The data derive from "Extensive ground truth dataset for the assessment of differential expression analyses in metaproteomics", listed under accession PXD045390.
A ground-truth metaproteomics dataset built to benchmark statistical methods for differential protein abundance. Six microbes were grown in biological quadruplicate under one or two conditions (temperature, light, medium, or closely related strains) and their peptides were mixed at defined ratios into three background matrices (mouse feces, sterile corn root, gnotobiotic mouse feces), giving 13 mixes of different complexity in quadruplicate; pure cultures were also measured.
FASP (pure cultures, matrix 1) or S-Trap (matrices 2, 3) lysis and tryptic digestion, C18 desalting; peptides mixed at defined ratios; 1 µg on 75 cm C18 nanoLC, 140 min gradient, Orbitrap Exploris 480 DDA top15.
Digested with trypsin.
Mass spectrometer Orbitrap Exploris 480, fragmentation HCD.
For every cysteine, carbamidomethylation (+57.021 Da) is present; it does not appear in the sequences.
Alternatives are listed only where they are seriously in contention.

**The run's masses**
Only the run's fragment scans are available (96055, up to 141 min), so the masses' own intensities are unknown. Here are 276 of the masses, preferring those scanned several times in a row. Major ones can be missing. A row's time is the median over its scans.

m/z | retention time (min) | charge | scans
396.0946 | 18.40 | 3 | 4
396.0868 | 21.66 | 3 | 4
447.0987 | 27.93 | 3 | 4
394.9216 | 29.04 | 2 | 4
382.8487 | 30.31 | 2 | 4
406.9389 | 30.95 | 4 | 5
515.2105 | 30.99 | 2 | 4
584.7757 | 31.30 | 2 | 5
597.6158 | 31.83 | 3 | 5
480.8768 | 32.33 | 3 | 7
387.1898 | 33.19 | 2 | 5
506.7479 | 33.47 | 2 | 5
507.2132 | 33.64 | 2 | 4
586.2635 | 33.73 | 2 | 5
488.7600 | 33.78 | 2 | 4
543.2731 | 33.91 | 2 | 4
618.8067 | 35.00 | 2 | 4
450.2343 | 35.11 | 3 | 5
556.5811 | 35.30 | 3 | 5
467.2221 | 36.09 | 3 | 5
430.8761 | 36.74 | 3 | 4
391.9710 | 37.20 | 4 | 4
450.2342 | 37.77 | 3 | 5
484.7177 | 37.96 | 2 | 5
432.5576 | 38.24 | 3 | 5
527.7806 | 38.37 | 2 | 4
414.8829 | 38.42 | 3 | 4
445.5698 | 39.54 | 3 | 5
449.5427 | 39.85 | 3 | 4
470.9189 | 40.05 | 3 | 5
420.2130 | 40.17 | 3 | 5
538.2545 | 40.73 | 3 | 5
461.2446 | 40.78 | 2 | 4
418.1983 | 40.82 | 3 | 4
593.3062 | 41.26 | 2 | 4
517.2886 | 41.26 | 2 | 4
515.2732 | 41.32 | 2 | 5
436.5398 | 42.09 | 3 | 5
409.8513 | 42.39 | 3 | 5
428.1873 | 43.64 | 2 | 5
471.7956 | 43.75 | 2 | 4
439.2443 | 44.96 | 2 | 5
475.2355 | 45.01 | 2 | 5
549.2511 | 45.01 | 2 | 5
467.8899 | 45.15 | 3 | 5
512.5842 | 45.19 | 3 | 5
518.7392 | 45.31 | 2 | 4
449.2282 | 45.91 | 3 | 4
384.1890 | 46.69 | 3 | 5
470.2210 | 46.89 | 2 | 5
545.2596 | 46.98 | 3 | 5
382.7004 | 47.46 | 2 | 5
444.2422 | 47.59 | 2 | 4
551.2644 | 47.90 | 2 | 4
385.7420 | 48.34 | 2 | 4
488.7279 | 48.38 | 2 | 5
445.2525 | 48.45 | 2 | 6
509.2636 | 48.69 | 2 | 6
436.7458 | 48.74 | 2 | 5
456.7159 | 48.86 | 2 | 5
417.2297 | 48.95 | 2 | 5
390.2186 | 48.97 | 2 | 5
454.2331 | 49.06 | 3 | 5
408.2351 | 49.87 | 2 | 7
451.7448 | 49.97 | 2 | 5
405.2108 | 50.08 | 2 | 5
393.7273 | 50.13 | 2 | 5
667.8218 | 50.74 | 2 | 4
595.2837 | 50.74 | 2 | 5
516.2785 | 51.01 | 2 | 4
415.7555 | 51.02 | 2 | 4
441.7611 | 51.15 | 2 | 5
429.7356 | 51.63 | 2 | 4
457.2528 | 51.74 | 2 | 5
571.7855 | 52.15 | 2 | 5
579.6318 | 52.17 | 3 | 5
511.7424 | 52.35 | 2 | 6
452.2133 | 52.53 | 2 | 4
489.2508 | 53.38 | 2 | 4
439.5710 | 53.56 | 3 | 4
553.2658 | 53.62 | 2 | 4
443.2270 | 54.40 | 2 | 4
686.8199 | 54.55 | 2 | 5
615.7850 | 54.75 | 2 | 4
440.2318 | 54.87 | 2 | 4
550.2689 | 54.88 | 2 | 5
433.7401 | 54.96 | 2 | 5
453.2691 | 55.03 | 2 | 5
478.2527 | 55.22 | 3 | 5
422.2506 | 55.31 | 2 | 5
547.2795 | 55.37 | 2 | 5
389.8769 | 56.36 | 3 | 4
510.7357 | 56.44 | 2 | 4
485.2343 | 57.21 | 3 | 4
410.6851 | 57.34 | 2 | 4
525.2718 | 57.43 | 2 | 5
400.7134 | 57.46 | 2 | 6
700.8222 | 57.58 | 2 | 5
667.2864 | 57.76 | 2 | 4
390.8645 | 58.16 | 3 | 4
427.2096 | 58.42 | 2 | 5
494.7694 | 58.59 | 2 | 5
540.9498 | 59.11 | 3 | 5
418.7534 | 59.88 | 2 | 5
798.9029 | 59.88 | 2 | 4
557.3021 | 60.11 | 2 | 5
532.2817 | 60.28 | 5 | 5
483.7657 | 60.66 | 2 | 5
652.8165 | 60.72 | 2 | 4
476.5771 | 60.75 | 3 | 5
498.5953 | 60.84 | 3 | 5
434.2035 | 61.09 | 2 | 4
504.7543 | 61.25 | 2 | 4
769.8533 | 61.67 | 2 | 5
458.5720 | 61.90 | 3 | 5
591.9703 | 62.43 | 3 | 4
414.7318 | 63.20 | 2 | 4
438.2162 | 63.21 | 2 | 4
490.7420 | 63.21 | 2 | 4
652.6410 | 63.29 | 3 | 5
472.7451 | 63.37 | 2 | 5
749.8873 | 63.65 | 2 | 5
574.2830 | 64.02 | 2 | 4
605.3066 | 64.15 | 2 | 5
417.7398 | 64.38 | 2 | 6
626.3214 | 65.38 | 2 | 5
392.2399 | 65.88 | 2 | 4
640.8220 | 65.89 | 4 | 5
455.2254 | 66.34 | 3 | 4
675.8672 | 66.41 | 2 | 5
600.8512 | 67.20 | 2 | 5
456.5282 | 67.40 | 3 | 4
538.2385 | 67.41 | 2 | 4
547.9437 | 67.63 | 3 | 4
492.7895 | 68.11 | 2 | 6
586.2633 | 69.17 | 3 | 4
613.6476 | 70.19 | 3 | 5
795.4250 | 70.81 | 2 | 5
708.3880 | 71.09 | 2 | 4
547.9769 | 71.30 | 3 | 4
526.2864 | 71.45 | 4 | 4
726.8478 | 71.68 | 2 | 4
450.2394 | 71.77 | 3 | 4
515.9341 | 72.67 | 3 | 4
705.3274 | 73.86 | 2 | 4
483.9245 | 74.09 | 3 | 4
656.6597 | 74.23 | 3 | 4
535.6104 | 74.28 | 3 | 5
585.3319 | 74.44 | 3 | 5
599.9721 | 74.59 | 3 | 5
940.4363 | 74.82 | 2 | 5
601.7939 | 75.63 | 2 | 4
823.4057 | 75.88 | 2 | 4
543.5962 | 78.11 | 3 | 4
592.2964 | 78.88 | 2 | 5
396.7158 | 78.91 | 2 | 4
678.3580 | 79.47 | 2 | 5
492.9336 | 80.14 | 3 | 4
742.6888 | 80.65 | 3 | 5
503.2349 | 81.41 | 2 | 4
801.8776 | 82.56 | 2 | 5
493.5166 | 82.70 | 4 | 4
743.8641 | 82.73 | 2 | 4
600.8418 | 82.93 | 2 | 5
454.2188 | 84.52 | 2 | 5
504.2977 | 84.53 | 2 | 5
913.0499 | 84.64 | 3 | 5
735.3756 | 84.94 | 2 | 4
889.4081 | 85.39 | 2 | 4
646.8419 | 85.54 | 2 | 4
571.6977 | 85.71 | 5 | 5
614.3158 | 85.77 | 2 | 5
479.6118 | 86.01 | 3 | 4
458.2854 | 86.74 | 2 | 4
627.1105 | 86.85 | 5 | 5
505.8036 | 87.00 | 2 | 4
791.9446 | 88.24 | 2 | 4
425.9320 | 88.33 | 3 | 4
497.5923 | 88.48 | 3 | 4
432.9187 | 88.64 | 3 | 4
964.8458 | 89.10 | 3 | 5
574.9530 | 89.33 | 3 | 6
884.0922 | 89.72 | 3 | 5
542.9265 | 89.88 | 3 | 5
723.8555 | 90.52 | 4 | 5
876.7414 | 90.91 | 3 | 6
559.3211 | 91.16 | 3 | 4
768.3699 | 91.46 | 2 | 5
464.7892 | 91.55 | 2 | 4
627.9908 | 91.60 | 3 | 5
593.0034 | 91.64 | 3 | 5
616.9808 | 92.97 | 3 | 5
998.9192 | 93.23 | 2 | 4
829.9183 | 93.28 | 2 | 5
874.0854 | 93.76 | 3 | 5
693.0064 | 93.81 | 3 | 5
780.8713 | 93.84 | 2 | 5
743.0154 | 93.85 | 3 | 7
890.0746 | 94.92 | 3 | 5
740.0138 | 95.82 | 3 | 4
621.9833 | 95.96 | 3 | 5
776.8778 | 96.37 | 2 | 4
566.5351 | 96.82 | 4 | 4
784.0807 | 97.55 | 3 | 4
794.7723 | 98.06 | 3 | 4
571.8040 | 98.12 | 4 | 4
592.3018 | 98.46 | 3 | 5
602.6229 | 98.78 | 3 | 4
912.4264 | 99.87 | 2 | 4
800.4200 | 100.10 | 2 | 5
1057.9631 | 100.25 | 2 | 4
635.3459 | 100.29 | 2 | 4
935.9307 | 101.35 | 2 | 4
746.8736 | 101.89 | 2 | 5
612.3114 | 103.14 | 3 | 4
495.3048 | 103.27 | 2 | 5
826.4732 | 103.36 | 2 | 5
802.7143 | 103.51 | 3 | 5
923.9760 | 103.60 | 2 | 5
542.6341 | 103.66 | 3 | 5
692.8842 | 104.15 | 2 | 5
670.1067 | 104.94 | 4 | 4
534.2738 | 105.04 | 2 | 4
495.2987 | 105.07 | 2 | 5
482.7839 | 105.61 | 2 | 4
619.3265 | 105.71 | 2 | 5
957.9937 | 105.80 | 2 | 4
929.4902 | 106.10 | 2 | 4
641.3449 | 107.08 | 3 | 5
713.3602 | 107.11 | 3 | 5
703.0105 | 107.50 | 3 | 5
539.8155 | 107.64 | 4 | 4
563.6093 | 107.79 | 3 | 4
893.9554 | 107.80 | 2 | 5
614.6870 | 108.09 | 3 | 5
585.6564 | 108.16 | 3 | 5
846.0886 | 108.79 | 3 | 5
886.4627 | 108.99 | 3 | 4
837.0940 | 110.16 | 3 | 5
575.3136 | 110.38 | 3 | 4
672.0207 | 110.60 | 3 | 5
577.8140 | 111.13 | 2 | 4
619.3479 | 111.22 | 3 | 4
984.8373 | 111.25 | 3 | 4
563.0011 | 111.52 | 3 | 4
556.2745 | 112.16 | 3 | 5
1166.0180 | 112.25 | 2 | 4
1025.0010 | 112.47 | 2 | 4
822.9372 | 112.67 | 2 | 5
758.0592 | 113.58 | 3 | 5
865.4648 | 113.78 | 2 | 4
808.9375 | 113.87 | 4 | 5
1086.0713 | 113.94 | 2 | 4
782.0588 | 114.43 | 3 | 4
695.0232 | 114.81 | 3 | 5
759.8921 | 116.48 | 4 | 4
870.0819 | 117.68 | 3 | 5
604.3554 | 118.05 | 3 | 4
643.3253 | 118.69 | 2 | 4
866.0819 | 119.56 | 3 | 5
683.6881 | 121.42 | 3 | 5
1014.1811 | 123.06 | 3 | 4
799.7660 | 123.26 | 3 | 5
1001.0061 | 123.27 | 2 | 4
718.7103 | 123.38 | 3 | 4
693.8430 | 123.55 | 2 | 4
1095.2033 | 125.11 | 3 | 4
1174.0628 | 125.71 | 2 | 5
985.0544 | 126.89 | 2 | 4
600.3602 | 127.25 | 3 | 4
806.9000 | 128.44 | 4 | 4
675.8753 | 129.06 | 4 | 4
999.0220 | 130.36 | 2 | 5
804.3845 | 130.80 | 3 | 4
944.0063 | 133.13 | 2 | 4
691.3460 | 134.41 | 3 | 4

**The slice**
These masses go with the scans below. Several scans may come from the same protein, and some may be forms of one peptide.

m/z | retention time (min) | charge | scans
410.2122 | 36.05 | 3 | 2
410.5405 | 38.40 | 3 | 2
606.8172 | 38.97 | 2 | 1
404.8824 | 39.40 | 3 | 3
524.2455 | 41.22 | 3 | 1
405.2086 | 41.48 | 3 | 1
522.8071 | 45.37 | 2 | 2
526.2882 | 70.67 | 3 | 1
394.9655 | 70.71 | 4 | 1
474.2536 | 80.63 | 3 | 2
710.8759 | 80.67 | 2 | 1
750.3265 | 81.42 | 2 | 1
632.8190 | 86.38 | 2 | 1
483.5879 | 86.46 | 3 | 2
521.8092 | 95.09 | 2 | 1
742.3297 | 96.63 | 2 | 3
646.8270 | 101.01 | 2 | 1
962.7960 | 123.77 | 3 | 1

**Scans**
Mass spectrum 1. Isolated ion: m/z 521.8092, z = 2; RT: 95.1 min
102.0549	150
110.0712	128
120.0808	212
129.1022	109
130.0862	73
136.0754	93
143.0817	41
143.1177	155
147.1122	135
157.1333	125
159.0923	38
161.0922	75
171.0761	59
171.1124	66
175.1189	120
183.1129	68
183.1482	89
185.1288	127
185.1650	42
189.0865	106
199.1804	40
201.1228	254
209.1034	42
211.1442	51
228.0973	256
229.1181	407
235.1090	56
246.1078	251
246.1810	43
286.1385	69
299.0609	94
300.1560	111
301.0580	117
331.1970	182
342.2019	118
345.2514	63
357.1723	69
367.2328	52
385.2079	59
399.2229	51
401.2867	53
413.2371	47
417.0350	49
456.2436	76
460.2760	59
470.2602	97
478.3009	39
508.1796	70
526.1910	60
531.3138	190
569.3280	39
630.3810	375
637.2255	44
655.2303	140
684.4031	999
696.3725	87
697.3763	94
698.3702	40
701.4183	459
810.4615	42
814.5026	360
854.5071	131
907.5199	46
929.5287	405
Identified fragments: {"102.0549": "Imm-E", "129.1022": "y1-H2O", "130.0862": "y1-NH3", "147.1122": "y1", "185.1650": "a2", "201.1228": "y2-NH3", "300.1560": "int VEA", "342.2019": "b3", "385.2079": "int AEIA", "399.2229": "int VEAV", "413.2371": "b4", "460.2760": "y4", "531.3138": "y5", "630.3810": "y6", "701.4183": "y7", "929.5287": "y9"}
Candidate sequences:
1. IVEAVAEIAK (confidence 90%)
Likely co-fragmented peptide: HADDSEPLSMLAFK/3 at m/z 520.92, with b2 209.1034, y4 478.3009, b5 526.1910, b6 655.2303, y6 696.3725

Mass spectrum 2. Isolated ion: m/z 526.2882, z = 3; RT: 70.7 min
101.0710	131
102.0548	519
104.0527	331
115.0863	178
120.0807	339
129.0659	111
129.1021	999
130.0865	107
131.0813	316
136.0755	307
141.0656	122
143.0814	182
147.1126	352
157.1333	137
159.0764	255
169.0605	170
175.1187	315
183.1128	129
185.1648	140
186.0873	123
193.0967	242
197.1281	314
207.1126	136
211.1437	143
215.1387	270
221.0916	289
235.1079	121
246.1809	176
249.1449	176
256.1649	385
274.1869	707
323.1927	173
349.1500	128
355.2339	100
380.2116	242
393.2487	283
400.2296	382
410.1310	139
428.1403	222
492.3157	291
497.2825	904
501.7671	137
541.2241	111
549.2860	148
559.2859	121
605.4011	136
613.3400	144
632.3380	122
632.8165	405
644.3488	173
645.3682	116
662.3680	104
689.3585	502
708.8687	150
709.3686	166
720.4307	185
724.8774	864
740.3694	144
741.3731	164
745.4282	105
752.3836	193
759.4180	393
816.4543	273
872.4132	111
Identified fragments: {"102.0548": "Imm-E", "120.0807": "Imm-F", "175.1187": "y1", "183.1128": "b2-NH3", "323.1927": "y5^2", "501.7671": "y8^2", "559.2859": "y9^2", "632.8165": "y10^2", "689.3585": "y11^2", "724.8774": "y12^2"}
Candidate sequences:
1. KAIFDEIDNSLRR (confidence 99%)
Likely co-fragmented peptide: AALVYGQMNEPPGAR/3 at m/z 525.26, with b2 143.0814, b3 256.1649, b4 355.2339, y4 400.2296, y5 497.2825, y7 740.3694

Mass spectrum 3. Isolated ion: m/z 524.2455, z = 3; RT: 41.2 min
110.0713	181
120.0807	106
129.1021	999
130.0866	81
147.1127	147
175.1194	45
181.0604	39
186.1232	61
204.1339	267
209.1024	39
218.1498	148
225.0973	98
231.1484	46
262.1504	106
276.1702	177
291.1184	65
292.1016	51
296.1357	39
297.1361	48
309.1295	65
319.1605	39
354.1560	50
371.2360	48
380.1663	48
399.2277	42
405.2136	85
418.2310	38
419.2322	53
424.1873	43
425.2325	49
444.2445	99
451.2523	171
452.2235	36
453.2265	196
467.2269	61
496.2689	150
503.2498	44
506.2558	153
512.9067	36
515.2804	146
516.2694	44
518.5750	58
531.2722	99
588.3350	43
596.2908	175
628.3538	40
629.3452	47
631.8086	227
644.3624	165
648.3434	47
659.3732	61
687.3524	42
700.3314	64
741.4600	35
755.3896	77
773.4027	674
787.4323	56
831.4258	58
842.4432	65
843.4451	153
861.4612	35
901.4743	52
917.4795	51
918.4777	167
Identified fragments: {"110.0713": "Imm-H", "175.1194": "y1", "262.1504": "y2", "291.1184": "b3-H2O", "292.1016": "b3-NH3", "309.1295": "b3", "380.1663": "b4", "453.2265": "b8-NH3^2", "467.2269": "y11^3", "503.2498": "y8^2", "518.5750": "prec-NH3^3", "596.2908": "y9^2", "631.8086": "y10^2", "700.3314": "y11^2"}
Candidate sequences:
1. GNHAWSLREEESR (confidence 90%)
Likely co-fragmented peptide: FKELSPEAK/2 at m/z 524.79, with y1 147.1127, y2 218.1498, b2 276.1702, b3 405.2136, y4 444.2445, y5 531.2722, y6 644.3624, y7 773.4027, b7 831.4258

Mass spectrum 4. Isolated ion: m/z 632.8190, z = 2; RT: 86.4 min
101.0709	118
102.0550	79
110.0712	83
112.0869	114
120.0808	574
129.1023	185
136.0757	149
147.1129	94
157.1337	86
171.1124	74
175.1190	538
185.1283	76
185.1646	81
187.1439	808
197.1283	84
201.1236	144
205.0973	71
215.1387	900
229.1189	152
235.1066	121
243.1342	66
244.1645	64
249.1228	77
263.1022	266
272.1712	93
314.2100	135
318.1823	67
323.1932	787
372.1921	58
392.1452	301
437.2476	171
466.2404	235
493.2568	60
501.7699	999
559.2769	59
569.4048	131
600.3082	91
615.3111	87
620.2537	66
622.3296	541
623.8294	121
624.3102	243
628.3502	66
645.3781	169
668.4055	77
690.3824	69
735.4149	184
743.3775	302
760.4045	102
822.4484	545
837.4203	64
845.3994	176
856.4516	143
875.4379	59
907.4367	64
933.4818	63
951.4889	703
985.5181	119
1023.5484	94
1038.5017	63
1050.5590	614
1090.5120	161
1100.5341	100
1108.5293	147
Against scan 2, this peptide measures about 312.22 Da lighter. Shared peaks include scan 2's y1, y5^2, y8^2 and y9^2.
Identified fragments: {"102.0550": "Imm-E", "112.0869": "Imm-R-NH3", "120.0808": "Imm-F", "175.1190": "y1", "201.1236": "int SL", "215.1387": "int EI-CO", "229.1189": "int ID", "235.1066": "a2", "243.1342": "int EI", "263.1022": "b2", "323.1932": "y5^2", "372.1921": "y6-NH3^2", "392.1452": "b3", "437.2476": "y7^2", "493.2568": "y8-NH3^2", "501.7699": "y8^2", "559.2769": "y9^2", "620.2537": "b5", "624.3102": "prec-NH3^2", "628.3502": "y5-NH3", "645.3781": "y5", "743.3775": "y6-NH3", "760.4045": "y6", "1090.5120": "b9", "1100.5341": "y9-NH3"}
Candidate sequences:
1. FDEIDNSLRR (confidence 99%)

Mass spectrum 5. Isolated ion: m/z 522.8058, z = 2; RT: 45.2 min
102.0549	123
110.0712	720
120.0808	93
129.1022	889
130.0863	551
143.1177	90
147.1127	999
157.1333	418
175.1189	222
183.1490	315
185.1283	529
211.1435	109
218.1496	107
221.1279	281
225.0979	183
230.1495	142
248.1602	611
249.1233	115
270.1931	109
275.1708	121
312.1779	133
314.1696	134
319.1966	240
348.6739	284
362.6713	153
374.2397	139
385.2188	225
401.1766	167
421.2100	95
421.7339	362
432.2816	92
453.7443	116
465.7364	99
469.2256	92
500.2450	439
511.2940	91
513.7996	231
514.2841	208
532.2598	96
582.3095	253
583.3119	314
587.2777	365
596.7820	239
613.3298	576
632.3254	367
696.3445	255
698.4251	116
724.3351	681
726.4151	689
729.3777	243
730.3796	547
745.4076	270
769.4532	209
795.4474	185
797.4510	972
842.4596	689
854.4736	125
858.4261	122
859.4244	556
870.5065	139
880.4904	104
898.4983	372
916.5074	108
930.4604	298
Identified fragments: {"102.0549": "Imm-E", "129.1022": "y1-H2O", "130.0863": "y1-NH3", "147.1127": "y1", "230.1495": "y2-H2O", "248.1602": "y2", "249.1233": "b4-NH3^2", "319.1966": "y3", "401.1766": "b3", "432.2816": "y4", "513.7996": "prec-H2O^2", "613.3298": "b5", "726.4151": "b6", "769.4532": "a7", "797.4510": "b7", "870.5065": "a8", "880.4904": "b8-H2O", "898.4983": "b8"}
Candidate sequences:
1. REDIVLATK (confidence 80%)
2. REDIVIATK (confidence 20%)
Likely co-fragmented peptide: LAEFGNVHR/2 at m/z 521.77, with y1 175.1189, b2 185.1283, y2 312.1779, b3 314.1696, y5 582.3095, y6 729.3777, y7 858.4261

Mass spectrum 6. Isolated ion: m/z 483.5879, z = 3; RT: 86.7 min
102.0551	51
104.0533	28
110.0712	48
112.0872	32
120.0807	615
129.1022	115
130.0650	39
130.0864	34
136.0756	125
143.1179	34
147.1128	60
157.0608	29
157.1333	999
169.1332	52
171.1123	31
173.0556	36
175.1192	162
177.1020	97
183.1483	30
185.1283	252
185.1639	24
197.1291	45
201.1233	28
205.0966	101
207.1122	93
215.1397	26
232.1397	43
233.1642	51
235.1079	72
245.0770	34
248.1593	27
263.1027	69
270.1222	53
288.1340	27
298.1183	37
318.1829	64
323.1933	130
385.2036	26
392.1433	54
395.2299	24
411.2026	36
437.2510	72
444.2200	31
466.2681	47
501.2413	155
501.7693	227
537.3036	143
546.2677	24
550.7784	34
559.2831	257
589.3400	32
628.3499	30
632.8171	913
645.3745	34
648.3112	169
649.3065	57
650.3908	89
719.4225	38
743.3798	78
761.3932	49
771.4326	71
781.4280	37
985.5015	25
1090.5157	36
Relative to scan 2, this peptide measures about 128.10 Da lighter. Shared peaks include that scan's y1, y5^2, y8^2, y9^2 and y10^2.
Identified fragments: {"102.0551": "Imm-E", "112.0872": "Imm-R-NH3", "120.0807": "Imm-F", "157.1333": "a2", "175.1192": "y1", "185.1283": "b2", "201.1233": "int SL", "235.1079": "int FD-CO", "245.0770": "int DE", "263.1027": "int FD", "323.1933": "y5^2", "392.1433": "int FDE", "437.2510": "y7^2", "501.7693": "y8^2", "559.2831": "y9^2", "628.3499": "y5-NH3", "632.8171": "y10^2", "645.3745": "y5", "743.3798": "y6-NH3", "985.5015": "y8-NH3"}
Candidate sequences:
1. AIFDEIDNSLRR (confidence 99%)

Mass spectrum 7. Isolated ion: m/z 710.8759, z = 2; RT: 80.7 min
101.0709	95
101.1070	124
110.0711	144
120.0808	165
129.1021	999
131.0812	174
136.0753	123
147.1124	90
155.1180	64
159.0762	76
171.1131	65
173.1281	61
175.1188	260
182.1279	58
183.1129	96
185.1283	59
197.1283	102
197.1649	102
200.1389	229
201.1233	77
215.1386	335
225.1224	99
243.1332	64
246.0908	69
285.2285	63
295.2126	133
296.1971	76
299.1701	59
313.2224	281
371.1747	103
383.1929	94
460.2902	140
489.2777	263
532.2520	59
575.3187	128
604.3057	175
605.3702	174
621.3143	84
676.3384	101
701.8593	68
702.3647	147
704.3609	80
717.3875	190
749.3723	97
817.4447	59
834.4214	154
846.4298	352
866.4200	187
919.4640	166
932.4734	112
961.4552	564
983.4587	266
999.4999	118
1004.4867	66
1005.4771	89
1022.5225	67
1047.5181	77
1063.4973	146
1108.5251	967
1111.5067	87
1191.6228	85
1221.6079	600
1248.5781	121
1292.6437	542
Identified fragments: {"101.1070": "a1", "120.0808": "Imm-F", "173.1281": "int SL-CO", "175.1188": "y1", "182.1279": "b2-H2O", "183.1129": "b2-NH3", "185.1283": "int AI", "200.1389": "b2", "201.1233": "int SL", "215.1386": "int EI-CO", "225.1224": "int EI-H2O", "243.1332": "int EI", "285.2285": "a3", "295.2126": "b3-H2O", "296.1971": "b3-NH3", "313.2224": "b3", "460.2902": "b4", "489.2777": "y4", "575.3187": "b5", "604.3057": "y5", "702.3647": "prec-NH3^2", "704.3609": "b6", "717.3875": "y6", "817.4447": "b7", "846.4298": "y7", "932.4734": "b8", "961.4552": "y8", "1108.5251": "y9", "1221.6079": "y10", "1292.6437": "y11"}
Candidate sequences:
1. KAIFDEIDNSLR (confidence 99%)

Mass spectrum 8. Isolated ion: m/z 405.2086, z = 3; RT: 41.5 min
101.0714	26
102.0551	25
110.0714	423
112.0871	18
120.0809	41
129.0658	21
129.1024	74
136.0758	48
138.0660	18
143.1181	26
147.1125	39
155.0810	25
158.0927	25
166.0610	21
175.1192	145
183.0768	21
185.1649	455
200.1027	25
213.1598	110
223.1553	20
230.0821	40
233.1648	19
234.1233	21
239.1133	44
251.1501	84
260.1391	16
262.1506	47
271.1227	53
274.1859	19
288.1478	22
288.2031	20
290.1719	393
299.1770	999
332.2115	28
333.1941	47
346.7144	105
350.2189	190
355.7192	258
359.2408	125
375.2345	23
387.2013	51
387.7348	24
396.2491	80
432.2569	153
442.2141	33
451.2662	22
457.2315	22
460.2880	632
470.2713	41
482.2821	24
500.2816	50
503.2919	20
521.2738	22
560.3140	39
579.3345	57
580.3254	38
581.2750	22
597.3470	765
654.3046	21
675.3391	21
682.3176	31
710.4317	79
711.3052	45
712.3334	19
Identified fragments: {"112.0871": "Imm-R-NH3", "158.0927": "y1-NH3", "175.1192": "y1", "262.1506": "y2", "271.1227": "b2-NH3", "288.1478": "b2", "375.2345": "y3", "432.2569": "y4", "503.2919": "y5", "560.3140": "y6", "654.3046": "b6", "675.3391": "y7"}
Candidate sequences:
1. MRPGPN(deam)GAGLSR (confidence 90%)

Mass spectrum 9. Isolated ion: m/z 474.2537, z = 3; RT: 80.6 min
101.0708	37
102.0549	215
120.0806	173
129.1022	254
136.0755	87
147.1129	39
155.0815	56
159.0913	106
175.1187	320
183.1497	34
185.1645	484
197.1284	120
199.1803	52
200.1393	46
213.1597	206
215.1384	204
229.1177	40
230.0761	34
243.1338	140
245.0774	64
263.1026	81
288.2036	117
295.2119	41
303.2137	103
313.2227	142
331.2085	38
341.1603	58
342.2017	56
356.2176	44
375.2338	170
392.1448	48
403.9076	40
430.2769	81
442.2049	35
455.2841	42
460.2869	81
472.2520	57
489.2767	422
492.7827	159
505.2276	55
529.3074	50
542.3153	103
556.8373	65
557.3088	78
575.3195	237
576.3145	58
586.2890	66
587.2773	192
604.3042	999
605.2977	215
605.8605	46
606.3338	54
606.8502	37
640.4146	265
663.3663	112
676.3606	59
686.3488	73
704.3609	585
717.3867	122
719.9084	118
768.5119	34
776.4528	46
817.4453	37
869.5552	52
Same neutral mass as scan 7, at another charge and at about the same time. The peaks in common include that scan's b4, b5, b6, b7, y1, y4, y5 and y6.
Identified fragments: {"102.0549": "Imm-E", "120.0806": "Imm-F", "175.1187": "y1", "200.1393": "b2", "215.1384": "int EI-CO", "229.1177": "int ID", "230.0761": "int DN", "243.1338": "int EI", "245.0774": "int DE", "263.1026": "int FD", "288.2036": "y2", "295.2119": "b3-H2O", "313.2227": "b3", "375.2338": "y3", "392.1448": "int FDE", "460.2869": "b4", "472.2520": "y4-NH3", "489.2767": "y4", "505.2276": "int IFDE", "557.3088": "b5-H2O", "575.3195": "b5", "586.2890": "y5-H2O", "587.2773": "y5-NH3", "604.3042": "y5", "676.3606": "a6", "686.3488": "b6-H2O", "704.3609": "b6", "717.3867": "y6", "817.4453": "b7"}
Candidate sequences:
1. KAIFDEIDNSLR (confidence 99%)
Likely co-fragmented peptide: LVPGWTKPIVVGR/3 at m/z 474.63, with b2 213.1597, y3 331.2085, y4 430.2769, y6 640.4146, y7 768.5119, y8 869.5552

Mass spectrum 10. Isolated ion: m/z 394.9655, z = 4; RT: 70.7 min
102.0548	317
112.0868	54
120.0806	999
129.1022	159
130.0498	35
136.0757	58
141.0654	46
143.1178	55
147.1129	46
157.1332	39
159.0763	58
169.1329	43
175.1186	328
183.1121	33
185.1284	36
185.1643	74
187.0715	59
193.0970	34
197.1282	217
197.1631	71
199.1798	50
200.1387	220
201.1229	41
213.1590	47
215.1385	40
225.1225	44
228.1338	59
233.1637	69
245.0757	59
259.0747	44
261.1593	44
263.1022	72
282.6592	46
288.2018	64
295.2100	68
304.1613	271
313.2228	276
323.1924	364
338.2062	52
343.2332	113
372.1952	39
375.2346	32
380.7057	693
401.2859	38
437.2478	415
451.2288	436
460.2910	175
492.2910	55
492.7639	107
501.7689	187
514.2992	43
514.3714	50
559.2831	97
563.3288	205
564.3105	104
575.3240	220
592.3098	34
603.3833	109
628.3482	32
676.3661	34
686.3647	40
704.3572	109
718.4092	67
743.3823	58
The same neutral mass as scan 2, at another charge and at about the same time. Recurring here: that scan's y1, y5^2, y8^2 and y9^2.
Identified fragments: {"102.0548": "Imm-E", "112.0868": "Imm-R-NH3", "120.0806": "Imm-F", "157.1332": "int AI-CO", "175.1186": "y1", "183.1121": "b2-NH3", "185.1284": "int AI", "200.1387": "b2", "201.1229": "int SL", "233.1637": "int IF-CO", "245.0757": "int DE", "261.1593": "int IF", "263.1022": "int FD", "295.2100": "b3-H2O", "313.2228": "b3", "323.1924": "y5^2", "372.1952": "y6-NH3^2", "380.7057": "y6^2", "437.2478": "y7^2", "460.2910": "b4", "492.7639": "y8-H2O^2", "501.7689": "y8^2", "559.2831": "y9^2", "628.3482": "y5-NH3", "676.3661": "a6", "704.3572": "b6", "743.3823": "y6-NH3"}
Candidate sequences:
1. KAIFDEIDNSLRR (confidence 99%)

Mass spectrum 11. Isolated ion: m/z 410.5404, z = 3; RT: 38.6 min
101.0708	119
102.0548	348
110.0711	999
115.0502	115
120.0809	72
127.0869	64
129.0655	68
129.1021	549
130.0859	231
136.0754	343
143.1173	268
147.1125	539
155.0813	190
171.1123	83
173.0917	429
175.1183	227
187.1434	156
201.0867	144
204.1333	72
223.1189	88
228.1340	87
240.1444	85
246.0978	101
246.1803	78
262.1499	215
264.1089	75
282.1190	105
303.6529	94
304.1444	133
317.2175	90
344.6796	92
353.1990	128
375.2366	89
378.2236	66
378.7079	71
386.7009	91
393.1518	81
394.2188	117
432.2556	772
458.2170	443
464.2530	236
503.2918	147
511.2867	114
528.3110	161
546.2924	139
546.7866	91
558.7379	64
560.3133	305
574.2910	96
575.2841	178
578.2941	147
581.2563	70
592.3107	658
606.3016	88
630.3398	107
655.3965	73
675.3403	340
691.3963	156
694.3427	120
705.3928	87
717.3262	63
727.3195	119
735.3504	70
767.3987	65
Relative to scan 8, the neutral mass is about 16.00 Da heavier. Recurring here: that scan's y1, y2, y3, y4, y5, y6 and y7. Shifted by that mass: that scan's b2 to 304.1444.
Identified fragments: {"175.1183": "y1", "240.1444": "b2-CH4SO", "262.1499": "y2", "304.1444": "b2", "375.2366": "y3", "386.7009": "y8^2", "394.2188": "b4-CH4SO", "432.2556": "y4", "458.2170": "b4", "503.2918": "y5", "560.3133": "y6", "606.3016": "b6-CH4SO", "675.3403": "y7", "727.3195": "b7"}
Candidate sequences:
1. M(ox)RPGPN(deam)GAGLSR (confidence 99%)

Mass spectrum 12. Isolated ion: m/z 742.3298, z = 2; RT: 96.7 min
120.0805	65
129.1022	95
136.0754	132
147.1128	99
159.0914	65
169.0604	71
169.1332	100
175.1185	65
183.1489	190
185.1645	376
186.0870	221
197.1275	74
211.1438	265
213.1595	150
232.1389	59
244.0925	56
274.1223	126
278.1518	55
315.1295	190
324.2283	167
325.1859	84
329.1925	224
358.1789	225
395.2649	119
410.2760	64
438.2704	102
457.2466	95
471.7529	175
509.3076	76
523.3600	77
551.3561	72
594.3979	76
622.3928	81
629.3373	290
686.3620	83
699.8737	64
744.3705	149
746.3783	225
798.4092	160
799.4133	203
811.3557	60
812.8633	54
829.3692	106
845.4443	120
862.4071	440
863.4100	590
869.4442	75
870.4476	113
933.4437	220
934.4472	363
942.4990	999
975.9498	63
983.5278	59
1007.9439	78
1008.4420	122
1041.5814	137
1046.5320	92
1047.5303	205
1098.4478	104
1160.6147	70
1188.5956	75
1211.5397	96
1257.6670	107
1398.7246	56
Identified fragments: {"120.0805": "Imm-F", "175.1185": "y1", "232.1389": "y2", "274.1223": "b2", "329.1925": "y3"}
Candidate sequences:
1. ICLGCMTFGDPGR (confidence 90%)
Likely co-fragmented peptide: GGLPLLAPM(ox)SEVAGR/2 at m/z 742.40, with b4 325.1859, b5 438.2704, b6 551.3561, b7 622.3928, y8 862.4071, y9 933.4437, y10 1046.5320

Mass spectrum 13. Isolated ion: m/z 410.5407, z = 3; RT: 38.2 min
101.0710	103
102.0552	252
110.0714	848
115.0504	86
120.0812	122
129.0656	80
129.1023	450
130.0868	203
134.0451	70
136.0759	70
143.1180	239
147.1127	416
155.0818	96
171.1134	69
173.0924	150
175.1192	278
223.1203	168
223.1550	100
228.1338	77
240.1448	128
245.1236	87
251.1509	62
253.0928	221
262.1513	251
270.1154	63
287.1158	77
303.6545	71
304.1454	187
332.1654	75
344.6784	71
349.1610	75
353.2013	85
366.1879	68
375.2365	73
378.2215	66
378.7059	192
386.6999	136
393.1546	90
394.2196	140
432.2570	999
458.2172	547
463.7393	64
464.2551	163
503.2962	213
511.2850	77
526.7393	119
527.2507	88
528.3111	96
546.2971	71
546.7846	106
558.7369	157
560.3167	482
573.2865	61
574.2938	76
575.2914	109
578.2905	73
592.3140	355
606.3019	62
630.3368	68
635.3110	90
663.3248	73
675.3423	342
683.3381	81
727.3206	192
The same precursor as scan 11 and at about the same time. The peaks in common include that scan's y1, y2, y3, y4, y5, y6, y7 and y8^2.
Identified fragments: {"175.1192": "y1", "240.1448": "b2-CH4SO", "245.1236": "y2-NH3", "262.1513": "y2", "287.1158": "b2-NH3", "304.1454": "b2", "375.2365": "y3", "386.6999": "y8^2", "394.2196": "b4-CH4SO", "432.2570": "y4", "458.2172": "b4", "463.7393": "y10^2", "503.2962": "y5", "560.3167": "y6", "606.3019": "b6-CH4SO", "663.3248": "b7-CH4SO", "675.3423": "y7", "727.3206": "b7"}
Candidate sequences:
1. M(ox)RPGPN(deam)GAGLSR (confidence 99%)

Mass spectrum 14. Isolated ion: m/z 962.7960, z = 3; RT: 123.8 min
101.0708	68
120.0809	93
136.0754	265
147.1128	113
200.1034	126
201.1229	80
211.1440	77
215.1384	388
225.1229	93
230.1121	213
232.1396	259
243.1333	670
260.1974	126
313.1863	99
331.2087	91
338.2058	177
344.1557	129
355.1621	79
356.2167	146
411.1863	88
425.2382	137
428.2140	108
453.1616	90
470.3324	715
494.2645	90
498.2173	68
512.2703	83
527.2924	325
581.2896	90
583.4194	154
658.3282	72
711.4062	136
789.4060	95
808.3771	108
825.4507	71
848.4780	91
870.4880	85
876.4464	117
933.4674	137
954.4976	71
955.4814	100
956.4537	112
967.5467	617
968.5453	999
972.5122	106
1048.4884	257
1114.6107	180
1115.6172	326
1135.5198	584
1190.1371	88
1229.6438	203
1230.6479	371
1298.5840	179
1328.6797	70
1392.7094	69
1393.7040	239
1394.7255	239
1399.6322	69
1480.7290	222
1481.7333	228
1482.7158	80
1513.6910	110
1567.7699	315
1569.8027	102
Identified fragments: {"101.0708": "a1", "120.0809": "Imm-F", "136.0754": "Imm-Y", "200.1034": "b2", "232.1396": "y2", "313.1863": "b3", "331.2087": "y3", "411.1863": "b4-NH3", "428.2140": "b4", "581.2896": "b6-NH3", "711.4062": "b7", "789.4060": "y7", "825.4507": "b8", "876.4464": "y8", "933.4674": "y9", "954.4976": "b9-H2O", "955.4814": "b9-NH3", "956.4537": "prec-H2O^3", "972.5122": "b9", "1048.4884": "y10", "1135.5198": "y11", "1298.5840": "y12", "1399.6322": "y13", "1513.6910": "y14", "1569.8027": "b15-H2O"}
Candidate sequences:
1. QAIDLGINFLDTANTYSN(deam)GSSEEIVGR via the M+1 peak (confidence 90%)

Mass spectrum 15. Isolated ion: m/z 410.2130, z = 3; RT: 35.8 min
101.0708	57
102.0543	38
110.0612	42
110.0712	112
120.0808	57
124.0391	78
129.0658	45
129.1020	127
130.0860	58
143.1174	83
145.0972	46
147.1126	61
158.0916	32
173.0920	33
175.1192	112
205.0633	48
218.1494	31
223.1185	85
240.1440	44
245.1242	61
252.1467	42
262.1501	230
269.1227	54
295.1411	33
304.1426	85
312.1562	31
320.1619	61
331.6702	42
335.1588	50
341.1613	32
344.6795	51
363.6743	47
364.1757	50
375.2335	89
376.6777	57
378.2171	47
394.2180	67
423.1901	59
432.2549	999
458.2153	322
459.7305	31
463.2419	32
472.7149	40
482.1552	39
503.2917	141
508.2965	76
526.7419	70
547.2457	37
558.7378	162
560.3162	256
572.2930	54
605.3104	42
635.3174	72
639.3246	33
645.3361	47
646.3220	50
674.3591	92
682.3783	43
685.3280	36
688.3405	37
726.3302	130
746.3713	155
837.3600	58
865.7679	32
Relative to scan 11, this peptide measures about 0.98 Da lighter. The peaks in common include scan 11's b2, b4, y1, y2, y3, y4, y5 and y6. Shifted by that mass: scan 11's b7 to 726.3302, y7 to 674.3591.
Identified fragments: {"101.0708": "int GA-CO", "129.0658": "int GA", "158.0916": "y1-NH3", "175.1192": "y1", "240.1440": "b2-CH4SO", "245.1242": "y2-NH3", "252.1467": "y5^2", "262.1501": "y2", "269.1227": "int GPN", "304.1426": "b2", "335.1588": "b6^2", "363.6743": "b7^2", "375.2335": "y3", "394.2180": "b4-CH4SO", "432.2549": "y4", "458.2153": "b4", "463.2419": "y10^2", "503.2917": "y5", "560.3162": "y6", "605.3104": "b6-CH4SO", "674.3591": "y7", "726.3302": "b7", "837.3600": "b9-NH3"}
Candidate sequences:
1. M(ox)RPGPNGAGLSR (confidence 99%)

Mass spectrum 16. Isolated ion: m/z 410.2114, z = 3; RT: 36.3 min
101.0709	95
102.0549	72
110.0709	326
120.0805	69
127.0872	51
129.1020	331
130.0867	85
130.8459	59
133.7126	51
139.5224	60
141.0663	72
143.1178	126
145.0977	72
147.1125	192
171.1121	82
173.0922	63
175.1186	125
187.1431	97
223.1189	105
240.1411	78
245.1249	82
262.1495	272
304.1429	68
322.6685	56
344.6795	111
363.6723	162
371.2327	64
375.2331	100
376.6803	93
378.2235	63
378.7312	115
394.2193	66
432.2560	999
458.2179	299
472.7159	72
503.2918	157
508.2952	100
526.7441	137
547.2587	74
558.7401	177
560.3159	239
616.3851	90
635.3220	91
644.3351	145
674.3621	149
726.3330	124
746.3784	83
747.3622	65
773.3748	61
The same precursor as scan 15 and at about the same time. Shared peaks include that scan's b7^2, y1, y2, y3, y4, y5, y6 and y7.
Identified fragments: {"143.1178": "int GL-CO", "171.1121": "int GL", "175.1186": "y1", "245.1249": "y2-NH3", "262.1495": "y2", "304.1429": "b2", "363.6723": "b7^2", "375.2331": "y3", "394.2193": "b4-CH4SO", "432.2560": "y4", "458.2179": "b4", "503.2918": "y5", "560.3159": "y6", "674.3621": "y7", "726.3330": "b7"}
Candidate sequences:
1. M(ox)RPGPNGAGLSR (confidence 99%)

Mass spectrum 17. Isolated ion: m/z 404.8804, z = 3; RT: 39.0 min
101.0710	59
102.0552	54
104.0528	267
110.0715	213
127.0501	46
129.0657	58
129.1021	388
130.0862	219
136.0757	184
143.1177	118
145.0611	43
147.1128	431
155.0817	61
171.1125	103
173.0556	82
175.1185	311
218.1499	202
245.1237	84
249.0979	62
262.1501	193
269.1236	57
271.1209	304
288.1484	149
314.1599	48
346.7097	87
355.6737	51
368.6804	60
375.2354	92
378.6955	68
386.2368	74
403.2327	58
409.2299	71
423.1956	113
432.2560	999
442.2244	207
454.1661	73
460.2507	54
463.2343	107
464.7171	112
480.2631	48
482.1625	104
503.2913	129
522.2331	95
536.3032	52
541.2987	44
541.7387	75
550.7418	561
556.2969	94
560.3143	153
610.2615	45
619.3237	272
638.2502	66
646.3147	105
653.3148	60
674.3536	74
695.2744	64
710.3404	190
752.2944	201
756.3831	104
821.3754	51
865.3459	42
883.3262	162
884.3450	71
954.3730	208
Relative to scan 8, the neutral mass is about 0.98 Da lighter. The peaks in common include that scan's b2, y1, y2, y3, y4, y5 and y6. Moved by the same mass: scan 8's b6 to 653.3148, y7 to 674.3536.
Identified fragments: {"104.0528": "Imm-M", "175.1185": "y1", "245.1237": "y2-NH3", "262.1501": "y2", "269.1236": "int GPN", "271.1209": "b2-NH3", "288.1484": "b2", "355.6737": "b7^2", "375.2354": "y3", "423.1956": "int PGPNG", "432.2560": "y4", "442.2244": "b4", "503.2913": "y5", "541.2987": "y11^2", "560.3143": "y6", "653.3148": "b6", "674.3536": "y7", "710.3404": "b7", "821.3754": "b9-NH3"}
Candidate sequences:
1. MRPGPNGAGLSR (confidence 99%)

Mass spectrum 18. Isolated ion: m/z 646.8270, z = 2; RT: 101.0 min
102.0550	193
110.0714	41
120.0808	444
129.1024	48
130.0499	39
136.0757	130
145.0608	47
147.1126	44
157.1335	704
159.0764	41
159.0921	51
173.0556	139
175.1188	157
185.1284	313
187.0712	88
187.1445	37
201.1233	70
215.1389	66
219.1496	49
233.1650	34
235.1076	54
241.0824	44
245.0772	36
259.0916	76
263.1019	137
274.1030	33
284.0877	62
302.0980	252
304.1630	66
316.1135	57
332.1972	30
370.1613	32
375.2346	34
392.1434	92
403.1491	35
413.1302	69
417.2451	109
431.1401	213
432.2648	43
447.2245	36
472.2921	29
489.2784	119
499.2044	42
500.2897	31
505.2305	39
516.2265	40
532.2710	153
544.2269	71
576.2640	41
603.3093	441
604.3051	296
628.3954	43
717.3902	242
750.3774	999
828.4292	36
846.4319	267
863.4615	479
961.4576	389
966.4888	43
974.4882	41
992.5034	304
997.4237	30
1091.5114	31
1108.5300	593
Against scan 7, the neutral mass is about 128.10 Da lighter. The peaks in common include scan 7's y1, y4, y5, y6, y7, y8 and y9. Shifted by that mass: that scan's b3 to 185.1284 (b2 here), b4 to 332.1972 (b3 here), b5 to 447.2245 (b4 here), b6 to 576.2640 (b5 here).
Identified fragments: {"102.0550": "Imm-E", "120.0808": "Imm-F", "157.1335": "a2", "175.1188": "y1", "185.1284": "b2", "201.1233": "int SL", "235.1076": "int FD-CO", "245.0772": "int DE", "263.1019": "int FD", "332.1972": "b3", "375.2346": "y3", "392.1434": "int FDE", "447.2245": "b4", "489.2784": "y4", "505.2305": "int IFDE", "576.2640": "b5", "604.3051": "y5", "717.3902": "y6", "828.4292": "y7-H2O", "846.4319": "y7", "961.4576": "y8", "1108.5300": "y9"}
Candidate sequences:
1. AIFDEIDNSLR (confidence 99%)
Likely co-fragmented peptide: DGEELFADIER/2 at m/z 647.30, with b2 173.0556, b3 302.0980, y2 304.1630, y3 417.2451, b4 431.1401, y4 532.2710, b5 544.2269, y5 603.3093, y6 750.3774, y7 863.4615, y8 992.5034

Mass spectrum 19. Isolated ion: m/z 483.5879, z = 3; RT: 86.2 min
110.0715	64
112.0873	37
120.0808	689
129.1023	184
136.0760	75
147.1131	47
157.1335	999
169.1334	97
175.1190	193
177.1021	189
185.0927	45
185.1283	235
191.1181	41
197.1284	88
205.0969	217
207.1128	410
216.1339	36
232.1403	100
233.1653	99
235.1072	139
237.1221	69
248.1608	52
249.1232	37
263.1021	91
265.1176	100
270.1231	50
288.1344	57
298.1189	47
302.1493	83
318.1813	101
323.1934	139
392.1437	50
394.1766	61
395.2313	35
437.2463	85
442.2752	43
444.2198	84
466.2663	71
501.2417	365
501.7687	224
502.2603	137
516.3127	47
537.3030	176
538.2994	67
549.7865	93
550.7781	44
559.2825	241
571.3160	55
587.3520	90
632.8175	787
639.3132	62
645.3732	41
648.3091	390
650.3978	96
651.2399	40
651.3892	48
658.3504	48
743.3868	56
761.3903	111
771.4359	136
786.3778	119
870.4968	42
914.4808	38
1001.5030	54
Same precursor as scan 6 and at about the same time. The peaks in common include that scan's b2, y1, y5, y5^2, y7^2, y8^2, y9^2 and y10^2.
Identified fragments: {"112.0873": "Imm-R-NH3", "120.0808": "Imm-F", "157.1335": "a2", "175.1190": "y1", "185.1283": "b2", "235.1072": "int FD-CO", "263.1021": "int FD", "323.1934": "y5^2", "392.1437": "int FDE", "437.2463": "y7^2", "501.7687": "y8^2", "559.2825": "y9^2", "632.8175": "y10^2", "645.3732": "y5"}
Candidate sequences:
1. AIFDEIDNSLRR (confidence 99%)

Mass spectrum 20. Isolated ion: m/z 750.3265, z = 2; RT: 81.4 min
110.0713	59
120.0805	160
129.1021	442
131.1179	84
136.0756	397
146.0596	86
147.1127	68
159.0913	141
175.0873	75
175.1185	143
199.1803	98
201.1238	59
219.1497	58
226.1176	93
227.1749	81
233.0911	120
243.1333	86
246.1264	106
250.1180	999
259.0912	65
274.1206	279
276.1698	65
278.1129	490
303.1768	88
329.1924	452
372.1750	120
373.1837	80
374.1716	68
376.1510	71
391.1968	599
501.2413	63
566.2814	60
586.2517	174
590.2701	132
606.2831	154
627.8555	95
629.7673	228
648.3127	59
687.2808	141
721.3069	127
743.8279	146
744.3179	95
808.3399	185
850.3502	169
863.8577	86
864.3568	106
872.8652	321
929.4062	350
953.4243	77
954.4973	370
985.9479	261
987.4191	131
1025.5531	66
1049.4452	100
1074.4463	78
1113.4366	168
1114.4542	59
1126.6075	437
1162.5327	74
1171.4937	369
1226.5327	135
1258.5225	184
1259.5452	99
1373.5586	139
Relative to scan 12, the neutral mass is about 15.99 Da heavier. Shared peaks include that scan's b2, y1 and y3.
Identified fragments: {"120.0805": "Imm-F", "175.1185": "y1", "246.1264": "a2", "274.1206": "b2", "329.1924": "y3", "501.2413": "y5", "586.2517": "b5-H2O", "648.3127": "y6", "1049.4452": "y10-CH4SO", "1113.4366": "y10", "1162.5327": "y11-CH4SO", "1226.5327": "y11"}
Candidate sequences:
1. ICLGCM(ox)TFGDPGR (confidence 99%)
Likely co-fragmented peptide: NYLLEELDSPSHEDSSEAGR/3 at m/z 750.01, with b2 278.1129, y3 303.1768, b3 391.1968, y6 606.2831, y7 721.3069, y8 850.3502, y10 1074.4463, y11 1171.4937, y12 1258.5225, y13 1373.5586

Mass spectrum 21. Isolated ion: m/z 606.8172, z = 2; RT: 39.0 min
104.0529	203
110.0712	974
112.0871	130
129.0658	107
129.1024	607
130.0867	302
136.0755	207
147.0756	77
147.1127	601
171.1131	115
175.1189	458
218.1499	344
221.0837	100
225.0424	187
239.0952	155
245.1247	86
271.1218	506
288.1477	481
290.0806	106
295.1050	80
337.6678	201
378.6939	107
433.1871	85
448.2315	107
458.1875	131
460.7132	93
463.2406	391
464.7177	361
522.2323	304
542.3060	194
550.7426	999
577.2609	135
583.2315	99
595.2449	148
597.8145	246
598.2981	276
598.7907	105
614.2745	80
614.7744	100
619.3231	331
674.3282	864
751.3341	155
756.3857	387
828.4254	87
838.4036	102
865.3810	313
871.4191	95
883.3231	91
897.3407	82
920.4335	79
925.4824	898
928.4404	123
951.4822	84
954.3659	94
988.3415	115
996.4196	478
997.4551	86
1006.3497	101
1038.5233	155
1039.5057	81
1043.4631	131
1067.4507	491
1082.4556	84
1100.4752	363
Compared with scan 15, this peptide measures about 16.00 Da lighter. Recurring here: scan 15's y1 and y10^2. Moved by the same mass: that scan's b2 to 288.1477.
Identified fragments: {"104.0529": "Imm-M", "112.0871": "Imm-R-NH3", "175.1189": "y1", "245.1247": "y2-NH3", "271.1218": "b2-NH3", "288.1477": "b2", "463.2406": "y10^2", "542.3060": "y6-H2O", "597.8145": "prec-H2O^2", "598.2981": "prec-NH3^2", "828.4254": "y9", "838.4036": "b9", "925.4824": "y10", "951.4822": "b10", "1038.5233": "b11"}
Candidate sequences:
1. MRPGPNGAGLSR (confidence 90%)
Likely co-fragmented peptide: IGDGDHGVNMAK/2 at m/z 607.29, with y1 147.1127, b2 171.1131, y2 218.1499, b5 458.1875, b6 595.2449, y6 619.3231, b8 751.3341, y7 756.3857, b9 865.3810, b10 996.4196, b11 1067.4507, y11 1100.4752

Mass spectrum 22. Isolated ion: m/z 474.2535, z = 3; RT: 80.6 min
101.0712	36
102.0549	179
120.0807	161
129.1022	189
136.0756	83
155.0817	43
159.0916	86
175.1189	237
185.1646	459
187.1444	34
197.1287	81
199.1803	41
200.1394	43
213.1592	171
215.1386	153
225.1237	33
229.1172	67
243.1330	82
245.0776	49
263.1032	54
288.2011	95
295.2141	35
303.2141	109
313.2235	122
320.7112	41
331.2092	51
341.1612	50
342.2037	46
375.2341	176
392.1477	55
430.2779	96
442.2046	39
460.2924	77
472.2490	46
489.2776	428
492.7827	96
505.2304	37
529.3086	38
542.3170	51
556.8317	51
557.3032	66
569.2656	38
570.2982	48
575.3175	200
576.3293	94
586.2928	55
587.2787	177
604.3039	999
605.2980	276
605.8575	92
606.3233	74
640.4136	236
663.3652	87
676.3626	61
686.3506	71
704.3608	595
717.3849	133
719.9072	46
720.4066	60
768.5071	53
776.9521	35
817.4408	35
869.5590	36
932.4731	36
Same precursor as scan 9 and at about the same time. Recurring here: scan 9's b6, b7, y1, y2, y3, y4, y5 and y6.
Identified fragments: {"102.0549": "Imm-E", "120.0807": "Imm-F", "175.1189": "y1", "200.1394": "b2", "215.1386": "int EI-CO", "225.1237": "int EI-H2O", "229.1172": "int ID", "243.1330": "int EI", "245.0776": "int DE", "263.1032": "int FD", "288.2011": "y2", "295.2141": "b3-H2O", "313.2235": "b3", "375.2341": "y3", "392.1477": "int FDE", "460.2924": "b4", "472.2490": "y4-NH3", "489.2776": "y4", "505.2304": "int IFDE", "557.3032": "b5-H2O", "575.3175": "b5", "586.2928": "y5-H2O", "587.2787": "y5-NH3", "604.3039": "y5", "676.3626": "a6", "686.3506": "b6-H2O", "704.3608": "b6", "717.3849": "y6", "817.4408": "b7", "932.4731": "b8"}
Candidate sequences:
1. KAIFDEIDNSLR (confidence 99%)
Likely co-fragmented peptide: LVPGWTKPIVVGR/3 at m/z 474.63, with b2 213.1592, y3 331.2092, y4 430.2779, y6 640.4136, y7 768.5071, y8 869.5590

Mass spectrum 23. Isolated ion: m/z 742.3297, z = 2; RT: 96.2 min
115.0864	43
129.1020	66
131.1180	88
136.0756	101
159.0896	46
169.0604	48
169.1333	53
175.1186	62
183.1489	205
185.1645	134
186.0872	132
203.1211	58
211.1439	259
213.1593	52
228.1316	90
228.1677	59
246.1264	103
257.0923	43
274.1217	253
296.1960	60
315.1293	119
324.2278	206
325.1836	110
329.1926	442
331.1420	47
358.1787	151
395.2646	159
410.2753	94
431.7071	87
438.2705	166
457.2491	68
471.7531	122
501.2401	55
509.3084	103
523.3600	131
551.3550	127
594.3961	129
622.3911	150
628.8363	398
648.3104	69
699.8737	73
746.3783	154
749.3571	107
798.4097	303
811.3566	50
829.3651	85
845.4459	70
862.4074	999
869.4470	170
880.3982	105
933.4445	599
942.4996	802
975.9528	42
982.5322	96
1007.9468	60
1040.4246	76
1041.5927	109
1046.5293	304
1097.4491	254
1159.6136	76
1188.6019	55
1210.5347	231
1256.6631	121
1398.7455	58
The same precursor as scan 12. The peaks in common include scan 12's b2, y1 and y3.
Identified fragments: {"175.1186": "y1", "246.1264": "a2", "274.1217": "b2", "329.1926": "y3", "501.2401": "y5", "648.3104": "y6", "749.3571": "y7", "880.3982": "y8", "1097.4491": "y10", "1210.5347": "y11"}
Candidate sequences:
1. ICLGCMTFGDPGR (confidence 99%)
Likely co-fragmented peptide: GGLPLLAPM(ox)SEVAGR/2 at m/z 742.40, with b5 438.2705, b6 551.3550, b7 622.3911, y8 862.4074, y9 933.4445, y10 1046.5293, y11 1159.6136, y12 1256.6631

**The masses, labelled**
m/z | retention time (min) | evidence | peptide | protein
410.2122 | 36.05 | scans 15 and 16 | M(ox)RPGPNGAGLSR | Oxidoreductase (Q1MB93)
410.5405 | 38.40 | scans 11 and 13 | M(ox)RPGPN(deam)GAGLSR | Oxidoreductase (Q1MB93)
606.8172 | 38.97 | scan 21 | MRPGPNGAGLSR | Oxidoreductase (Q1MB93)
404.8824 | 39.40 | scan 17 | MRPGPNGAGLSR | Oxidoreductase (Q1MB93)
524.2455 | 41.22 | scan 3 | GNHAWSLREEESR | Oxidoreductase (Q1MB93)
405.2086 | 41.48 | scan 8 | MRPGPN(deam)GAGLSR | Oxidoreductase (Q1MB93)
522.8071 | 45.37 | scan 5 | REDIVLATK (I or L uncertain) | Oxidoreductase (Q1MB93)
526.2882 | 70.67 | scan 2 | KAIFDEIDNSLRR | Oxidoreductase (Q1MB93)
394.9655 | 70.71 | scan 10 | KAIFDEIDNSLRR | Oxidoreductase (Q1MB93)
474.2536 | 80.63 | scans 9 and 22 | KAIFDEIDNSLR | Oxidoreductase (Q1MB93)
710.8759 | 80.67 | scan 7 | KAIFDEIDNSLR | Oxidoreductase (Q1MB93)
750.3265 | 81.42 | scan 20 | ICLGCM(ox)TFGDPGR | Oxidoreductase (Q1MB93)
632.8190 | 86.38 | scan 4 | FDEIDNSLRR | Oxidoreductase (Q1MB93)
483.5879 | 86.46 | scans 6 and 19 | AIFDEIDNSLRR | Oxidoreductase (Q1MB93)
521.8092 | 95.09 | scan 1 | IVEAVAEIAK | a variant or close relative of Oxidoreductase (Q1MB93)
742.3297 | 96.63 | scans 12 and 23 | ICLGCMTFGDPGR | Oxidoreductase (Q1MB93)
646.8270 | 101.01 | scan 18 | AIFDEIDNSLR | Oxidoreductase (Q1MB93)
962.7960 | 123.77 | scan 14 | QAIDLGINFLDTANTYSN(deam)GSSEEIVGR via the M+1 peak | Oxidoreductase (Q1MB93)

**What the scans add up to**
- Scans 1, 2, 3, 4, 5, 6, 7, 8, 9, 10, 11, 12, 13, 14, 15, 16, 17, 18, 19, 20, 21, 22 and 23: 11 peptides of Oxidoreductase (RL4302, Q1MB93, Rhizobium johnstonii) or of its close relatives.